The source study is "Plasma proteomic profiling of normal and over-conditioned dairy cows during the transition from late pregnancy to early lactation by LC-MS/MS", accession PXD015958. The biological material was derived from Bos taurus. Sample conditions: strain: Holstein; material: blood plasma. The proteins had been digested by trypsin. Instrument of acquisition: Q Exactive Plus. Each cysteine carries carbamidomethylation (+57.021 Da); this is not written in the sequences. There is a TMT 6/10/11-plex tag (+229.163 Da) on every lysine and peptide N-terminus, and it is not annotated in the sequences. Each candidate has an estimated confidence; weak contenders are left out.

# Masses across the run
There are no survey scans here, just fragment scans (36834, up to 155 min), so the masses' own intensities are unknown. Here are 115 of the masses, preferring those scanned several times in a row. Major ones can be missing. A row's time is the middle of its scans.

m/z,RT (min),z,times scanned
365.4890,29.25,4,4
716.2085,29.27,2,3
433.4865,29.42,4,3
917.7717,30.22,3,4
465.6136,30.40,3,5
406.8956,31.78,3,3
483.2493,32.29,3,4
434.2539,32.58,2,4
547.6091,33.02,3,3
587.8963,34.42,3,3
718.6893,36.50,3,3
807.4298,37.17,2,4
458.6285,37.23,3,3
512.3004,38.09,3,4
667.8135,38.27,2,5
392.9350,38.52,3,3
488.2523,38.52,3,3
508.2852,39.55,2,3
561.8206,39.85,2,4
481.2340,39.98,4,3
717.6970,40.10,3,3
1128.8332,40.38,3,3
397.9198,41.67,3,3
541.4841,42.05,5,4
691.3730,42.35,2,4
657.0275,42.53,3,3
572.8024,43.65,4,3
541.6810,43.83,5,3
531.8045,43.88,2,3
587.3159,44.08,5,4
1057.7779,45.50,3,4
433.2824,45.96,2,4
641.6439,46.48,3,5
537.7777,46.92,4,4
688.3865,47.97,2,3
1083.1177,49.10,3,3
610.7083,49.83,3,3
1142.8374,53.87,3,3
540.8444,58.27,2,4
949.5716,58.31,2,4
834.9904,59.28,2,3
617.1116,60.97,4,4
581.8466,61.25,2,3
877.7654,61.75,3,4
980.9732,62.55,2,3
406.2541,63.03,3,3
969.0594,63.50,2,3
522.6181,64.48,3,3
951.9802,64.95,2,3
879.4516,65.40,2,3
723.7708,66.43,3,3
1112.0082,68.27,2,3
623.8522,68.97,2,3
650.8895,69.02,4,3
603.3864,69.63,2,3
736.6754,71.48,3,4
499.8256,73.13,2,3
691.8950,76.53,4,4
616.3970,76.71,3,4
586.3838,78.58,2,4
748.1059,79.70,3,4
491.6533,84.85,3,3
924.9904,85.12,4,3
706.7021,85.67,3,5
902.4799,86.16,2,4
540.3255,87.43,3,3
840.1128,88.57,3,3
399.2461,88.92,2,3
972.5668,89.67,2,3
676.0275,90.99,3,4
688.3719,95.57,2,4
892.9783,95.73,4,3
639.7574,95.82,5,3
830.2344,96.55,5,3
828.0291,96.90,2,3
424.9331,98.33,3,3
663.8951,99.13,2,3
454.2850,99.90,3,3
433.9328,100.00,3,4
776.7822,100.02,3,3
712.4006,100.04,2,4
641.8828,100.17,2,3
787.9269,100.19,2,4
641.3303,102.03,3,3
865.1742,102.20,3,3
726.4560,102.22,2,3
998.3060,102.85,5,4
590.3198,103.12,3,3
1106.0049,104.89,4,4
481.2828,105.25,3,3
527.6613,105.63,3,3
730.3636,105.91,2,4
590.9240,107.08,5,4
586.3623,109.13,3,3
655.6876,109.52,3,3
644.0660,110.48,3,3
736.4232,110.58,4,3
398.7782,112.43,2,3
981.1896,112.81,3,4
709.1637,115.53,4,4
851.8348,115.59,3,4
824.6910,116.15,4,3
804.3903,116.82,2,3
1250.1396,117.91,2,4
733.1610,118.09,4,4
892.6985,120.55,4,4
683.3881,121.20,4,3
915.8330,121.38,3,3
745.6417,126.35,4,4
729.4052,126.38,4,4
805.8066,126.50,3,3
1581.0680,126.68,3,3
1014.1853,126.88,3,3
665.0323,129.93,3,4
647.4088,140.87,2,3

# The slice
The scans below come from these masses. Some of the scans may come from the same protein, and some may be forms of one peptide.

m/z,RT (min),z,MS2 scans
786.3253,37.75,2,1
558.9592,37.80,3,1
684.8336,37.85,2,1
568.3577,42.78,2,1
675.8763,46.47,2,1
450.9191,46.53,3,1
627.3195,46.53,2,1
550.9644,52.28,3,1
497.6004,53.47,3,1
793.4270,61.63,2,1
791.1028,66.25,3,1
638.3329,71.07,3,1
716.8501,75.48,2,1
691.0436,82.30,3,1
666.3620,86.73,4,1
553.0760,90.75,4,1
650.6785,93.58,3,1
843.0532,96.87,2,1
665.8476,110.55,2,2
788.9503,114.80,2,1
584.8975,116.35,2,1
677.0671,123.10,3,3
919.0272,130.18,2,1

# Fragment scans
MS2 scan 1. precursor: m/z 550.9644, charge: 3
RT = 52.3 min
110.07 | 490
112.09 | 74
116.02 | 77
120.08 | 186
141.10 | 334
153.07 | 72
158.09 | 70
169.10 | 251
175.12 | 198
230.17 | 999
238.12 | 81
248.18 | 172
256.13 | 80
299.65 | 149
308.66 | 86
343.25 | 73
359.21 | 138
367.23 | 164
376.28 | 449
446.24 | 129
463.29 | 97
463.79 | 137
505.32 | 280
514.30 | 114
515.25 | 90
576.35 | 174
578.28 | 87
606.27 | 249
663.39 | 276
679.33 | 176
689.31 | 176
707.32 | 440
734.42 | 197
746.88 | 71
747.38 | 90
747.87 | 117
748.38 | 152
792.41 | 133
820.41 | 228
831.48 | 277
Explained peaks: 376.28 [y1] | 505.32 [y2] | 576.35 [y3] | 663.39 [y4] | 734.42 [y5] | 831.48 [y6] | 359.21 [b1] | 446.24 [b2] | 606.27 [b3] | 707.32 [b4] | 820.41 [b5] | 514.30 [y8-H2O 2+] | 689.31 [b4-H2O] | 578.28 [a3] | 792.41 [a5] | 141.10 [int. PA-CO] | 169.10 [int. PA] | 238.12 [int. PAS-H2O] | 256.13 [int. PAS] | 230.17 [whole tag]
Peptide: ESCTLPASAEK
Estimated confidence: confident, 99%
Protein: Complement component C7 (C7, Q29RQ1)

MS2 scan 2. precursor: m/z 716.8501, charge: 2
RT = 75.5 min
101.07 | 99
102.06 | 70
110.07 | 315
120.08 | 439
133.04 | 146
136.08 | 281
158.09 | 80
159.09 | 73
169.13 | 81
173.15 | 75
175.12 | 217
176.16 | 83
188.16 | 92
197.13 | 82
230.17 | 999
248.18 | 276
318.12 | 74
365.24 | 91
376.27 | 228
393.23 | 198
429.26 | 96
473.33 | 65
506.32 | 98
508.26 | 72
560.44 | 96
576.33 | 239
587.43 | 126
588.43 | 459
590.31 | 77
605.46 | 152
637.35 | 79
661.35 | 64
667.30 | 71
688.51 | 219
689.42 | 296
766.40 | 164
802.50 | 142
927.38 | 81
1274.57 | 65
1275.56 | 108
Explained peaks: 175.12 [y1] | 667.30 [y5] | 927.38 [y7] | 393.23 [b1] | 506.32 [b2] | 637.35 [b3] | 766.40 [b4] | 158.09 [y1-NH3] | 318.12 [y2-NH3] | 365.24 [a1] | 102.06 [imm. E] | 120.08 [imm. F] | 133.04 [imm. C(cam)] | 136.08 [imm. Y] | 230.17 [whole tag]
Peptide: YLMEFNACR
Estimated confidence: confident, 99%
Protein: Complement C8 alpha chain (C8A, F1MX87)

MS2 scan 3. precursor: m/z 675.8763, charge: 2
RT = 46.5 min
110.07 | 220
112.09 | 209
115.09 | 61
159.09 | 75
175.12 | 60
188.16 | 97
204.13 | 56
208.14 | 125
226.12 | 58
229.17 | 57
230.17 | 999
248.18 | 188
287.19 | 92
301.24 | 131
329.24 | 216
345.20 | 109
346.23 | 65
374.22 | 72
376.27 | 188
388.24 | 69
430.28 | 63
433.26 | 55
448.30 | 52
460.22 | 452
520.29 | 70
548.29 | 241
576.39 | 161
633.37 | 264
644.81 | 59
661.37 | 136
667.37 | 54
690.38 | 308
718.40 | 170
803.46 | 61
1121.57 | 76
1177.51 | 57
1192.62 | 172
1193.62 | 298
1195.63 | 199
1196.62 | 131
Explained peaks: 376.27 [y1] | 633.37 [y3] | 690.38 [y4] | 803.46 [y5] | 287.19 [b1] | 374.22 [b2] | 548.29 [b4] | 661.37 [b5] | 718.40 [b6] | 346.23 [a2] | 433.26 [a3] | 520.29 [a4] | 667.37 [p-NH3 2+] | 230.17 [whole tag]
Peptide: GSSSLGPCK
Estimated confidence: confident, 99%
Protein: Complement C8 alpha chain (C8A, F1MX87)

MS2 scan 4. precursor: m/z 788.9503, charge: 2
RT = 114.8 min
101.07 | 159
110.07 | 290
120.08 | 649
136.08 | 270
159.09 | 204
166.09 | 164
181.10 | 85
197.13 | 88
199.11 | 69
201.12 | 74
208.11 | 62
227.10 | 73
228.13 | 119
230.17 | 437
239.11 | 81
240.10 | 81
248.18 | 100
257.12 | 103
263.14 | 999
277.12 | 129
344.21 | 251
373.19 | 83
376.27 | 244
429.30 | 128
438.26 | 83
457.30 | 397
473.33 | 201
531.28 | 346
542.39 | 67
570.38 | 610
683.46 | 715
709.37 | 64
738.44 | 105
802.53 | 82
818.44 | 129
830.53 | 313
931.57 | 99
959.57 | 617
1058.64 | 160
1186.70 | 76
Explained peaks: 166.09 [y1] | 263.14 [y2] | 344.21 [b1] | 457.30 [b2] | 570.38 [b3] | 683.46 [b4] | 830.53 [b5] | 959.57 [b6] | 1058.64 [b7] | 1186.70 [b8] | 373.19 [y3-H2O] | 429.30 [a2] | 542.39 [a3] | 802.53 [a5] | 228.13 [int. VQ] | 257.12 [int. QQ] | 277.12 [int. FE] | 101.07 [imm. Q] | 120.08 [imm. F] | 230.17 [whole tag]
Peptide: NLLLFEVQQPF
Estimated confidence: confident, 99%
Protein: Factor XIIa inhibitor (P50448)

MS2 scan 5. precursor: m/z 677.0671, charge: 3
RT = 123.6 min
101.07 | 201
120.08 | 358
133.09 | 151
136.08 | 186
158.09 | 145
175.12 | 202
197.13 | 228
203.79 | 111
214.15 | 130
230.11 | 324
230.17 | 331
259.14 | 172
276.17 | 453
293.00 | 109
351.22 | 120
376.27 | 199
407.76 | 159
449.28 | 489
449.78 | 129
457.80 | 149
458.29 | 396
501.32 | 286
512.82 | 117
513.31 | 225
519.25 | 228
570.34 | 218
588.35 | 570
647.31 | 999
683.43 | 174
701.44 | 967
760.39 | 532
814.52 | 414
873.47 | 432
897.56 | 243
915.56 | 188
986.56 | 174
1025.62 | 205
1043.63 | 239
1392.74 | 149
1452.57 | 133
Explained peaks: 175.12 [y1] | 276.17 [y2] | 519.25 [y5] | 647.31 [y7] | 760.39 [y8] | 873.47 [y9] | 986.56 [y10] | 501.32 [b3] | 588.35 [b4] | 701.44 [b5] | 814.52 [b6] | 915.56 [b7] | 1043.63 [b8] | 158.09 [y1-NH3] | 259.14 [y2-NH3] | 570.34 [b4-H2O] | 683.43 [b5-H2O] | 897.56 [b7-H2O] | 1025.62 [b8-H2O] | 230.11 [int. TQ] | 101.07 [imm. Q] | 230.17 [whole tag]
Peptide: SIASLLTQILLGAGGETR
Estimated confidence: confident, 99%
Protein: Factor XIIa inhibitor (P50448)

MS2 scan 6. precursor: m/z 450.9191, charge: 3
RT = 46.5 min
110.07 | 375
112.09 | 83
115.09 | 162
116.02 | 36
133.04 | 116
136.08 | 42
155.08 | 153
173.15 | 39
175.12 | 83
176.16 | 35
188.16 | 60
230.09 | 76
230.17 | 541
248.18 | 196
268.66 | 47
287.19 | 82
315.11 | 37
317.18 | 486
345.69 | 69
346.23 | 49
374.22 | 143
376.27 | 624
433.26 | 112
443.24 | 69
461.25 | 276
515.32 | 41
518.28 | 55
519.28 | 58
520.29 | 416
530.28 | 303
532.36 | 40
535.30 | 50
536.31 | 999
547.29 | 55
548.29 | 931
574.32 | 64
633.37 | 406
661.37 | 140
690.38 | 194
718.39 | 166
Same neutral mass as scan 3, in a different charge state and at about the same time. Shared peaks include scan 3's b1, b2, b4, b5, b6, y1 and y4.
Explained peaks: 376.27 [y1] | 536.31 [y2] | 268.66 [y2 2+] | 317.18 [y3 2+] | 690.38 [y4] | 345.69 [y4 2+] | 287.19 [b1] | 374.22 [b2] | 461.25 [b3] | 548.29 [b4] | 661.37 [b5] | 718.39 [b6] | 519.28 [y2-NH3] | 443.24 [b3-H2O] | 530.28 [b4-H2O] | 346.23 [a2] | 433.26 [a3] | 520.29 [a4] | 155.08 [int. GP] | 315.11 [int. GPC] | 133.04 [imm. C(cam)] | 230.17 [whole tag]
Peptide: GSSSLGPCK
Estimated confidence: confident, 99%
Protein: Complement C8 alpha chain (C8A, F1MX87)

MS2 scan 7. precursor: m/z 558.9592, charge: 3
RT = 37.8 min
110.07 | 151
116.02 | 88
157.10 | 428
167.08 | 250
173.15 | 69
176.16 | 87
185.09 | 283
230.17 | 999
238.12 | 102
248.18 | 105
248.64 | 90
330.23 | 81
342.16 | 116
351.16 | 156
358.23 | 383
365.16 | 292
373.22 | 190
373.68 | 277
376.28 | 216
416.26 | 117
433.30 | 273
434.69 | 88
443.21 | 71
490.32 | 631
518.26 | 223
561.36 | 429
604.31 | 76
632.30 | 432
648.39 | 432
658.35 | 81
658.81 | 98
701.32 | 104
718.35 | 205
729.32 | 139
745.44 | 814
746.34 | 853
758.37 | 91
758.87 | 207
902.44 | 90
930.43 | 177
Explained peaks: 376.28 [y1] | 433.30 [y2] | 490.32 [y3] | 561.36 [y4] | 648.39 [y5] | 745.44 [y6] | 373.22 [y6 2+] | 358.23 [b1] | 518.26 [b2] | 632.30 [b3] | 930.43 [b6] | 729.32 [b4-NH3] | 330.23 [a1] | 604.31 [a3] | 902.44 [a6] | 157.10 [int. PS-CO] | 167.08 [int. PS-H2O] | 185.09 [int. PS] | 230.17 [whole tag]
Peptide: QCNNPSPSAGGK
Estimated confidence: confident, 99%
Protein: Complement component C7 (C7, Q29RQ1)

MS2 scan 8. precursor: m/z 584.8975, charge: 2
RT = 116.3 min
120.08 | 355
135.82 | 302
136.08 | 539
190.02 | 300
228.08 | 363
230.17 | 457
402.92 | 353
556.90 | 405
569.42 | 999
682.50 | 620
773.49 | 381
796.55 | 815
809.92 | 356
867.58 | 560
Explained peaks: 569.42 [b3] | 682.50 [b4] | 796.55 [b5] | 867.58 [b6] | 230.17 [whole tag]
Peptide: LILLNAVAL
Estimated confidence: confident, 98%
Protein: Factor XIIa inhibitor (P50448)

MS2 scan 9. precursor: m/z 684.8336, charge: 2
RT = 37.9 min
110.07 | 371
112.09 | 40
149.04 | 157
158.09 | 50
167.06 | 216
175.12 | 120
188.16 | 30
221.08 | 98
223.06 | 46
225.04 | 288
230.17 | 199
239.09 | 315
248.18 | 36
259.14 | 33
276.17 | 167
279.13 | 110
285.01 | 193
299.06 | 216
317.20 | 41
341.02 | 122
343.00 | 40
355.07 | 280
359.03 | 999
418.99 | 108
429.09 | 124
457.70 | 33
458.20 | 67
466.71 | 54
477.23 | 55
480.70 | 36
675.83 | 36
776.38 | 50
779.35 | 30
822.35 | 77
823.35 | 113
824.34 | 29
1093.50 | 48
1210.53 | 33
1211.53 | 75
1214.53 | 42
Explained peaks: 175.12 [y1] | 276.17 [y2] | 779.35 [y7] | 317.20 [b1] | 477.23 [b2] | 776.38 [b5] | 1093.50 [b8] | 158.09 [y1-NH3] | 259.14 [y2-NH3] | 675.83 [p-H2O 2+] | 112.09 [imm. R-NH3] | 230.17 [whole tag]
Peptide: SCIGETSETR
Estimated confidence: fairly confident, 90%
Protein: Complement component C7 (C7, Q29RQ1)

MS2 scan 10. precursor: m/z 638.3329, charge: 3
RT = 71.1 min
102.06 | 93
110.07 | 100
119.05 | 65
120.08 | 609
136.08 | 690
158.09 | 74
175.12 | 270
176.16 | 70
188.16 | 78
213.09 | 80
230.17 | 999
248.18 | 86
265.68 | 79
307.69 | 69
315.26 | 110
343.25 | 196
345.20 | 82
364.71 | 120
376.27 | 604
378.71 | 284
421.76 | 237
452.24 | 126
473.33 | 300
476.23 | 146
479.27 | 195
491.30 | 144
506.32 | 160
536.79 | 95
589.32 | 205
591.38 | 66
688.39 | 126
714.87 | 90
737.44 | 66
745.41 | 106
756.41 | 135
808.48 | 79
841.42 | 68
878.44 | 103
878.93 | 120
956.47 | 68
Explained peaks: 175.12 [y1] | 421.76 [y4 2+] | 479.27 [y5 2+] | 536.79 [y6 2+] | 343.25 [b1] | 506.32 [b2] | 841.42 [b5] | 714.87 [b8 2+] | 158.09 [y1-NH3] | 315.26 [a1] | 120.08 [imm. F] | 136.08 [imm. Y] | 230.17 [whole tag]
Peptide: LYYGDDDKYFR
Estimated confidence: confident, 99%
Protein: Complement C8 alpha chain (C8A, F1MX87)

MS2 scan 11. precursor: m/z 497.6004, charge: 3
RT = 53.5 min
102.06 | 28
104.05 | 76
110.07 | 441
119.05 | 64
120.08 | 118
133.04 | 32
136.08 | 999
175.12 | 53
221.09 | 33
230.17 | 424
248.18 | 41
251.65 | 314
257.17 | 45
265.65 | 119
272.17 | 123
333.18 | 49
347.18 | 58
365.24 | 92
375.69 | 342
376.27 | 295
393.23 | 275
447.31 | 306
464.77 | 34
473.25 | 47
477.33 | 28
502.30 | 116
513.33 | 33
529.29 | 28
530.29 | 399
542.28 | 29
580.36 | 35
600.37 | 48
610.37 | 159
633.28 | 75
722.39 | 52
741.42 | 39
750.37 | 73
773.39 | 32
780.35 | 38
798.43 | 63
Explained peaks: 376.27 [y1] | 447.31 [y2] | 610.37 [y3] | 741.42 [y4] | 798.43 [y5] | 393.23 [b1] | 530.29 [b2] | 265.65 [b2 2+] | 347.18 [b3 2+] | 750.37 [b4] | 375.69 [b4 2+] | 365.24 [a1] | 502.30 [a2] | 221.09 [int. YG] | 104.05 [imm. M] | 110.07 [imm. H] | 136.08 [imm. Y] | 230.17 [whole tag]
Peptide: YHYGMYAK
Estimated confidence: confident, 99%
Protein: Complement C8 alpha chain (C8A, F1MX87)

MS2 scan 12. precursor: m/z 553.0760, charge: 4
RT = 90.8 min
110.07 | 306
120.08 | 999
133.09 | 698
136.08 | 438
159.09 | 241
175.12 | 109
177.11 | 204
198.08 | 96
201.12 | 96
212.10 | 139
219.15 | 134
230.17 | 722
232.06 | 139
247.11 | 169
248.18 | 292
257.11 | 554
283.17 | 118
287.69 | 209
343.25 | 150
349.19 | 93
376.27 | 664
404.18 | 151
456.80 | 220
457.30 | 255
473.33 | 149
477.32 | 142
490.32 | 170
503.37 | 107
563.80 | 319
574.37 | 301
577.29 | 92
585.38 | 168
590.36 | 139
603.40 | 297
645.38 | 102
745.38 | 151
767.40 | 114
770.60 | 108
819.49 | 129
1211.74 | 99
Explained peaks: 376.27 [y1] | 477.32 [y2] | 574.37 [y3] | 287.69 [y3 2+] | 343.25 [b1] | 585.38 [b3] | 819.49 [b5] | 563.80 [b7 2+] | 110.07 [imm. H] | 120.08 [imm. F] | 230.17 [whole tag]
Peptide: LLEPHCFPLSLVPTK
Estimated confidence: confident, 99%
Protein: Complement component C7 (C7, Q29RQ1)

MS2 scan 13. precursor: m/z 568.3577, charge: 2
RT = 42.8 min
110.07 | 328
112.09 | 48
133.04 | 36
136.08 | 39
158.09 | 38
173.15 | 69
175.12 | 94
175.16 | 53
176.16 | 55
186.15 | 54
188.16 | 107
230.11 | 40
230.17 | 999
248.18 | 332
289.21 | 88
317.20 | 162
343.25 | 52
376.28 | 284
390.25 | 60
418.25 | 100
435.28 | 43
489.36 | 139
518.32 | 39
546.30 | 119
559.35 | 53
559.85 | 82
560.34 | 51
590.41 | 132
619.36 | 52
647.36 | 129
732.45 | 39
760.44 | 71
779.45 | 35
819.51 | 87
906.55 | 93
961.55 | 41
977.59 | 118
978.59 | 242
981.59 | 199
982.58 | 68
Explained peaks: 376.28 [y1] | 489.36 [y2] | 819.51 [y6] | 317.20 [b1] | 418.25 [b2] | 647.36 [b5] | 760.44 [b6] | 289.21 [a1] | 390.25 [a2] | 619.36 [a5] | 732.45 [a6] | 559.35 [p-H2O 2+] | 559.85 [p-NH3 2+] | 230.11 [int. AAS] | 230.17 [whole tag]
Peptide: STAASIK
Estimated confidence: fairly confident, 90%
Protein: Pericentrin (PCNT, E1BKZ0)

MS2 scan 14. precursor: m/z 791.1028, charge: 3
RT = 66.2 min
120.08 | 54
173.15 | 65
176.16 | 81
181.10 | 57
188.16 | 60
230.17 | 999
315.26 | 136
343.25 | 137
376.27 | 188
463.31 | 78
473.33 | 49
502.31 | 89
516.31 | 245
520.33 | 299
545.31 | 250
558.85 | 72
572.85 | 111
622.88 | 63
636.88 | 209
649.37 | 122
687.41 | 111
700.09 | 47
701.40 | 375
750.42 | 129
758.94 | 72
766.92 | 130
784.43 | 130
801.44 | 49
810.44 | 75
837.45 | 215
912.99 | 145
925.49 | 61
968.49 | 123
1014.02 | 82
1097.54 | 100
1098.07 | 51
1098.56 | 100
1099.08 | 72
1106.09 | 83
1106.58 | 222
Explained peaks: 545.31 [y4] | 516.31 [y6 2+] | 572.85 [y7 2+] | 912.99 [b11 2+] | 1098.07 [b14 2+] | 784.43 [p-H2O 3+] | 230.17 [whole tag] | 1098.56 [b14 2+ 13C]
Peptide: EVEERHSELEKLQER at M+2
Estimated confidence: doubtful, 35%
Protein: Pericentrin (PCNT, E1BKZ0), if the peptide is right

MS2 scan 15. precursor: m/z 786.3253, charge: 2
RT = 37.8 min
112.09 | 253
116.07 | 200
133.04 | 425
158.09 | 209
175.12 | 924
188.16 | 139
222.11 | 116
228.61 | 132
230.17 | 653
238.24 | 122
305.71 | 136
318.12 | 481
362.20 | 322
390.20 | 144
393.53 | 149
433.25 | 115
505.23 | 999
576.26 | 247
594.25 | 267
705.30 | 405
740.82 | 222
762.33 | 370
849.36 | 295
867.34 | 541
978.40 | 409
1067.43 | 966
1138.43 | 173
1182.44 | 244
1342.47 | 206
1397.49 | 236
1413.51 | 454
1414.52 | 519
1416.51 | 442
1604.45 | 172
Explained peaks: 175.12 [y1] | 594.25 [y4] | 867.34 [y7] | 1067.43 [y9] | 1182.44 [y10] | 390.20 [b1] | 505.23 [b2] | 576.26 [b3] | 705.30 [b4] | 762.33 [b5] | 849.36 [b6] | 978.40 [b7] | 1138.43 [b8] | 158.09 [y1-NH3] | 318.12 [y2-NH3] | 362.20 [a1] | 112.09 [imm. R-NH3] | 133.04 [imm. C(cam)] | 230.17 [whole tag]
Peptide: CDAEGSECVCR
Estimated confidence: confident, 99%
Protein: Complement component C7 (C7, Q29RQ1)

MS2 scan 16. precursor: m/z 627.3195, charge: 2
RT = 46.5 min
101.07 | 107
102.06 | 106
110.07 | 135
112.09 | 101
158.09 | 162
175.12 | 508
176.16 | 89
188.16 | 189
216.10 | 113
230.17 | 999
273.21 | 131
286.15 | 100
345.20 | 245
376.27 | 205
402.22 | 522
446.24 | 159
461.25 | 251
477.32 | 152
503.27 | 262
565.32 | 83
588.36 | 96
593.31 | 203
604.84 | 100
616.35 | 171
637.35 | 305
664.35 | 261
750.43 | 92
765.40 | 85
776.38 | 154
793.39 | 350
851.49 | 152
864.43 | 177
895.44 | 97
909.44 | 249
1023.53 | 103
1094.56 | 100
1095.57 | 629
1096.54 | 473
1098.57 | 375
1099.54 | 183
Explained peaks: 175.12 [y1] | 461.25 [y4] | 909.44 [y8] | 345.20 [b1] | 446.24 [b2] | 593.31 [b3] | 664.35 [b4] | 793.39 [b5] | 864.43 [b6] | 158.09 [y1-NH3] | 286.15 [y2-NH3] | 565.32 [a3] | 765.40 [a5] | 101.07 [imm. Q] | 102.06 [imm. E] | 112.09 [imm. R-NH3] | 230.17 [whole tag]
Peptide: DTFAEASQR
Estimated confidence: confident, 99%
Protein: Factor XIIa inhibitor (P50448)
Probable co-eluting peptide: GDTICTK, charge 2, m/z 626.85; its peaks: 376.27 [y1] | 402.22 [b2] | 477.32 [y2] | 503.27 [b3] | 616.35 [b4] | 637.35 [y3] | 750.43 [y4] | 776.38 [b5]

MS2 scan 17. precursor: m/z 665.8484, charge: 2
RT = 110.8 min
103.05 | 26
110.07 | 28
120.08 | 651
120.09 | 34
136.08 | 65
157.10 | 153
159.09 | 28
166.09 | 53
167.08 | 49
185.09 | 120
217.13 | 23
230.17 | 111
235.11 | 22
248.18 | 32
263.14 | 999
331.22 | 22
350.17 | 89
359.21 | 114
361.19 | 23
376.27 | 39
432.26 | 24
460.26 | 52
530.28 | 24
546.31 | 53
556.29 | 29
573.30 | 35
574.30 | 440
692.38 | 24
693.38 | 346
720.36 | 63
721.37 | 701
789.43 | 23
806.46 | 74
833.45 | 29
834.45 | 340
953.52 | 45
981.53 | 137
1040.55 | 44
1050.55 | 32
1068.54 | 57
Explained peaks: 166.09 [y1] | 263.14 [y2] | 350.17 [y3] | 359.21 [b1] | 460.26 [b2] | 574.30 [b3] | 721.37 [b4] | 834.45 [b5] | 981.53 [b6] | 1068.54 [b7] | 556.29 [b3-H2O] | 331.22 [a1] | 432.26 [a2] | 546.31 [a3] | 693.38 [a4] | 806.46 [a5] | 953.52 [a6] | 1040.55 [a7] | 157.10 [int. SP-CO] | 167.08 [int. SP-H2O] | 185.09 [int. SP] | 235.11 [int. FS] | 120.08 [imm. F] | 230.17 [whole tag]
Peptide: ETNFIFSPF
Estimated confidence: confident, 99%
Protein: Factor XIIa inhibitor (P50448)

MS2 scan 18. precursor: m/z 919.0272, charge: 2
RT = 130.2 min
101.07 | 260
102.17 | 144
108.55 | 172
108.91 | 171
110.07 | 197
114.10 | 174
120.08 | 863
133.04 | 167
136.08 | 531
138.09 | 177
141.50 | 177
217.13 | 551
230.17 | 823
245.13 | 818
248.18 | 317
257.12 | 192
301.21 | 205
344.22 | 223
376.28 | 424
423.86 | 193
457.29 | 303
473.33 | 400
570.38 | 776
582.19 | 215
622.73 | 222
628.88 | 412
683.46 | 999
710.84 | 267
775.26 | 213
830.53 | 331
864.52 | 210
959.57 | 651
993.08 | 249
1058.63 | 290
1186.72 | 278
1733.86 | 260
Relative to scan 4, the neutral mass is about 260.15 Da heavier. The peaks in common include scan 4's b1, b2, b3, b4, b5, b6, b7 and b8.
Explained peaks: 344.22 [b1] | 457.29 [b2] | 570.38 [b3] | 683.46 [b4] | 830.53 [b5] | 959.57 [b6] | 1058.63 [b7] | 1186.72 [b8] | 101.07 [imm. Q] | 120.08 [imm. F] | 230.17 [whole tag]
Peptide: NLLLFEVQQPFLF
Estimated confidence: confident, 99%
Protein: Factor XIIa inhibitor (P50448)

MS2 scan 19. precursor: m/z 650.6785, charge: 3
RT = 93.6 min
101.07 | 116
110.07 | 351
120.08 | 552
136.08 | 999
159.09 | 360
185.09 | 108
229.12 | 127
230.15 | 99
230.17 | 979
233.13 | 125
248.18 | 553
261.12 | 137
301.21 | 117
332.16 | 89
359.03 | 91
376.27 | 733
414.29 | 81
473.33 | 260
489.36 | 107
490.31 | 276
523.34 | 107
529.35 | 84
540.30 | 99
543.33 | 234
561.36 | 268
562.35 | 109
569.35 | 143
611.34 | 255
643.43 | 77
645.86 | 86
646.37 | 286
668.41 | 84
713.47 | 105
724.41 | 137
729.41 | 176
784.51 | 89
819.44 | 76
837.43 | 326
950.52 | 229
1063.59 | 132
Explained peaks: no assignments
Peptide: not identified

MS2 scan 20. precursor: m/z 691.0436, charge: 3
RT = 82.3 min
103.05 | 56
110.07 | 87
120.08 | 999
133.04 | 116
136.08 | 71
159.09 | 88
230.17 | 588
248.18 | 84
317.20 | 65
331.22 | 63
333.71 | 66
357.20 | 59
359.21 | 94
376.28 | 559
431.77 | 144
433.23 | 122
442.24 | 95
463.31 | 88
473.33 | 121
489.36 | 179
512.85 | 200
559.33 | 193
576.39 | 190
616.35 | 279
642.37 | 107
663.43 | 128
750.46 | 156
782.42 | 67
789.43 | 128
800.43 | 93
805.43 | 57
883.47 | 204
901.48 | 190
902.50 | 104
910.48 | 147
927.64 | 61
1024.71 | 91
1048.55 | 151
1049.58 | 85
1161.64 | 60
Explained peaks: 376.28 [y1] | 489.36 [y2] | 576.39 [y3] | 663.43 [y4] | 750.46 [y5] | 910.48 [y6] | 317.20 [b1] | 559.33 [b3] | 616.35 [b4] | 800.43 [b6] | 901.48 [b7] | 1048.55 [b8] | 1161.64 [b9] | 782.42 [b6-H2O] | 883.47 [b7-H2O] | 120.08 [imm. F] | 133.04 [imm. C(cam)] | 230.17 [whole tag]
Peptide: SLEGPSTFLCSSSLK
Estimated confidence: confident, 99%
Protein: Complement component C7 (C7, Q29RQ1)

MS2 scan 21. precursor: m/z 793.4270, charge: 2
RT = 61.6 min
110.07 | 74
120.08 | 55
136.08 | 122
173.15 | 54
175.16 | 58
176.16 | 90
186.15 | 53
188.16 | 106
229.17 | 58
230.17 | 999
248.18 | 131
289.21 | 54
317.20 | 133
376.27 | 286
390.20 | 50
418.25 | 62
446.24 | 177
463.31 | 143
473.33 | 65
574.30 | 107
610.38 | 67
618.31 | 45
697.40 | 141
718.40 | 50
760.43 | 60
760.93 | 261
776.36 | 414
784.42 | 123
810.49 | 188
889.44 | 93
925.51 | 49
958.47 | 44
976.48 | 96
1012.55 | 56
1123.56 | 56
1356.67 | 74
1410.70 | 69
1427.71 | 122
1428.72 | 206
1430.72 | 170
Explained peaks: 376.27 [y1] | 463.31 [y2] | 610.38 [y3] | 697.40 [y4] | 810.49 [y5] | 925.51 [y6] | 1012.55 [y7] | 317.20 [b1] | 446.24 [b2] | 574.30 [b3] | 776.36 [b5] | 889.44 [b6] | 976.48 [b7] | 958.47 [b7-H2O] | 289.21 [a1] | 418.25 [a2] | 784.42 [p-H2O 2+] | 120.08 [imm. F] | 230.17 [whole tag]
Peptide: SEQSDLSFSK
Estimated confidence: confident, 99%
Protein: Beta-2-microglobulin (B2M, P01888)

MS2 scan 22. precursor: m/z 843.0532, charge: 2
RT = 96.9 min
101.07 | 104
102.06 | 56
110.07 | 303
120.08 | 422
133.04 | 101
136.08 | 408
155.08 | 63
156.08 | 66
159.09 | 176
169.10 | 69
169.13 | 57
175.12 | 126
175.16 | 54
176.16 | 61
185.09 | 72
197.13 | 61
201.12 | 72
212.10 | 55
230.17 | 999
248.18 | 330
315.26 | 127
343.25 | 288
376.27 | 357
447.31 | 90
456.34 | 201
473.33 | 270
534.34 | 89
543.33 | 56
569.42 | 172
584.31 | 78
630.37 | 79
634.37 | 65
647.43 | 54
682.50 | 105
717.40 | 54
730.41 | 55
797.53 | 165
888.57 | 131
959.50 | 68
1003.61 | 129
Explained peaks: 376.27 [y1] | 447.31 [y2] | 534.34 [y3] | 647.43 [y4] | 888.57 [y7] | 343.25 [b1] | 456.34 [b2] | 569.42 [b3] | 682.50 [b4] | 797.53 [b5] | 315.26 [a1] | 230.17 [whole tag]
Peptide: LILLN[Deamidated]AVALSAK
Estimated confidence: confident, 99%
Protein: Factor XIIa inhibitor (P50448)

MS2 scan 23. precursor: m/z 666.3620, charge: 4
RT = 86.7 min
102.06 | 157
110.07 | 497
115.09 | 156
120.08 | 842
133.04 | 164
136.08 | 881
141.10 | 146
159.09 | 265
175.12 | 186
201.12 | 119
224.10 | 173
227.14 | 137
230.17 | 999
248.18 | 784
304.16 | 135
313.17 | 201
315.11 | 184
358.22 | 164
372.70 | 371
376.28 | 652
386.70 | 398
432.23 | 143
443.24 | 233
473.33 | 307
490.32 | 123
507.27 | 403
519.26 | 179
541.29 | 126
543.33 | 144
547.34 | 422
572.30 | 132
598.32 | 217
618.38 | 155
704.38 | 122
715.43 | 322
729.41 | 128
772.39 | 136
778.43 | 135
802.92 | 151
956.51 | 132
Explained peaks: 376.28 [y1] | 490.32 [y2] | 547.34 [y3] | 618.38 [y4] | 715.43 [y5] | 358.22 [y5 2+] | 313.17 [b5 2+] | 772.39 [b6] | 386.70 [b6 2+] | 443.24 [b7 2+] | 956.51 [b8] | 507.27 [b9 2+] | 802.92 [b14 2+] | 304.16 [b5-H2O 2+] | 598.32 [b11-H2O 2+] | 201.12 [int. LS] | 110.07 [imm. H] | 120.08 [imm. F] | 136.08 [imm. Y] | 230.17 [whole tag]
Peptide: GGHSGFLAGLSYLDLNNPAGNK at M+2
Estimated confidence: fairly confident, 95%
Protein: Complement component C7 (C7, Q29RQ1)

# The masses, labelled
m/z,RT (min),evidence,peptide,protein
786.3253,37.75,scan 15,CDAEGSECVCR,C7
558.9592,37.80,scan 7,QCNNPSPSAGGK,C7
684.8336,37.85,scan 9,SCIGETSETR,C7
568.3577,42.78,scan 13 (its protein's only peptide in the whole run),STAASIK,PCNT (rests on one peptide)
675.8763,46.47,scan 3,GSSSLGPCK,C8A
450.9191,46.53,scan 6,GSSSLGPCK,C8A
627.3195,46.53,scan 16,DTFAEASQR,Factor XIIa inhibitor (P50448)
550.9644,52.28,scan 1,ESCTLPASAEK,C7
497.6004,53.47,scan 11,YHYGMYAK,C8A
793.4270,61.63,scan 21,SEQSDLSFSK,B2M
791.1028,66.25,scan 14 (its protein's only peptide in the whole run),EVEERHSELEKLQER at M+2 (only a guess),"PCNT, if the peptide is right (rests on one peptide)"
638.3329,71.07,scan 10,LYYGDDDKYFR,C8A
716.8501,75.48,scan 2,YLMEFNACR,C8A
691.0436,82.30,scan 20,SLEGPSTFLCSSSLK,C7
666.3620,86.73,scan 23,GGHSGFLAGLSYLDLNNPAGNK at M+2,C7
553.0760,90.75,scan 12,LLEPHCFPLSLVPTK,C7
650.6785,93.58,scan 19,unassigned,-
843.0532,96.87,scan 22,LILLN[Deamidated]AVALSAK,Factor XIIa inhibitor (P50448)
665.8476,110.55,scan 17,ETNFIFSPF,Factor XIIa inhibitor (P50448)
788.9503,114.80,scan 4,NLLLFEVQQPF,Factor XIIa inhibitor (P50448)
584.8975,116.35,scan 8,LILLNAVAL,Factor XIIa inhibitor (P50448)
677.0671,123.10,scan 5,SIASLLTQILLGAGGETR,Factor XIIa inhibitor (P50448)
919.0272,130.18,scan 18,NLLLFEVQQPFLF,Factor XIIa inhibitor (P50448)

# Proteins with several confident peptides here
- Scans 1, 7, 9, 12, 15, 20 and 23: 7 peptides of Complement component C7 (C7, Q29RQ1). These scans cover residues 379-400, 522-543, 555-569, 664-678, 761-771 and 782-792 of its 843 residues.
- Scans 2, 3, 6, 10 and 11: 4 peptides of Complement C8 alpha chain (C8A, F1MX87). These scans cover residues 200-210, 328-335, 397-405 and 495-503 of its 589 residues.
- Scans 4, 5, 8, 16, 17, 18 and 22: 7 peptides of Factor XIIa inhibitor (P50448). These scans cover residues 138-164, 208-216, 261-272 and 435-447 of its 468 residues.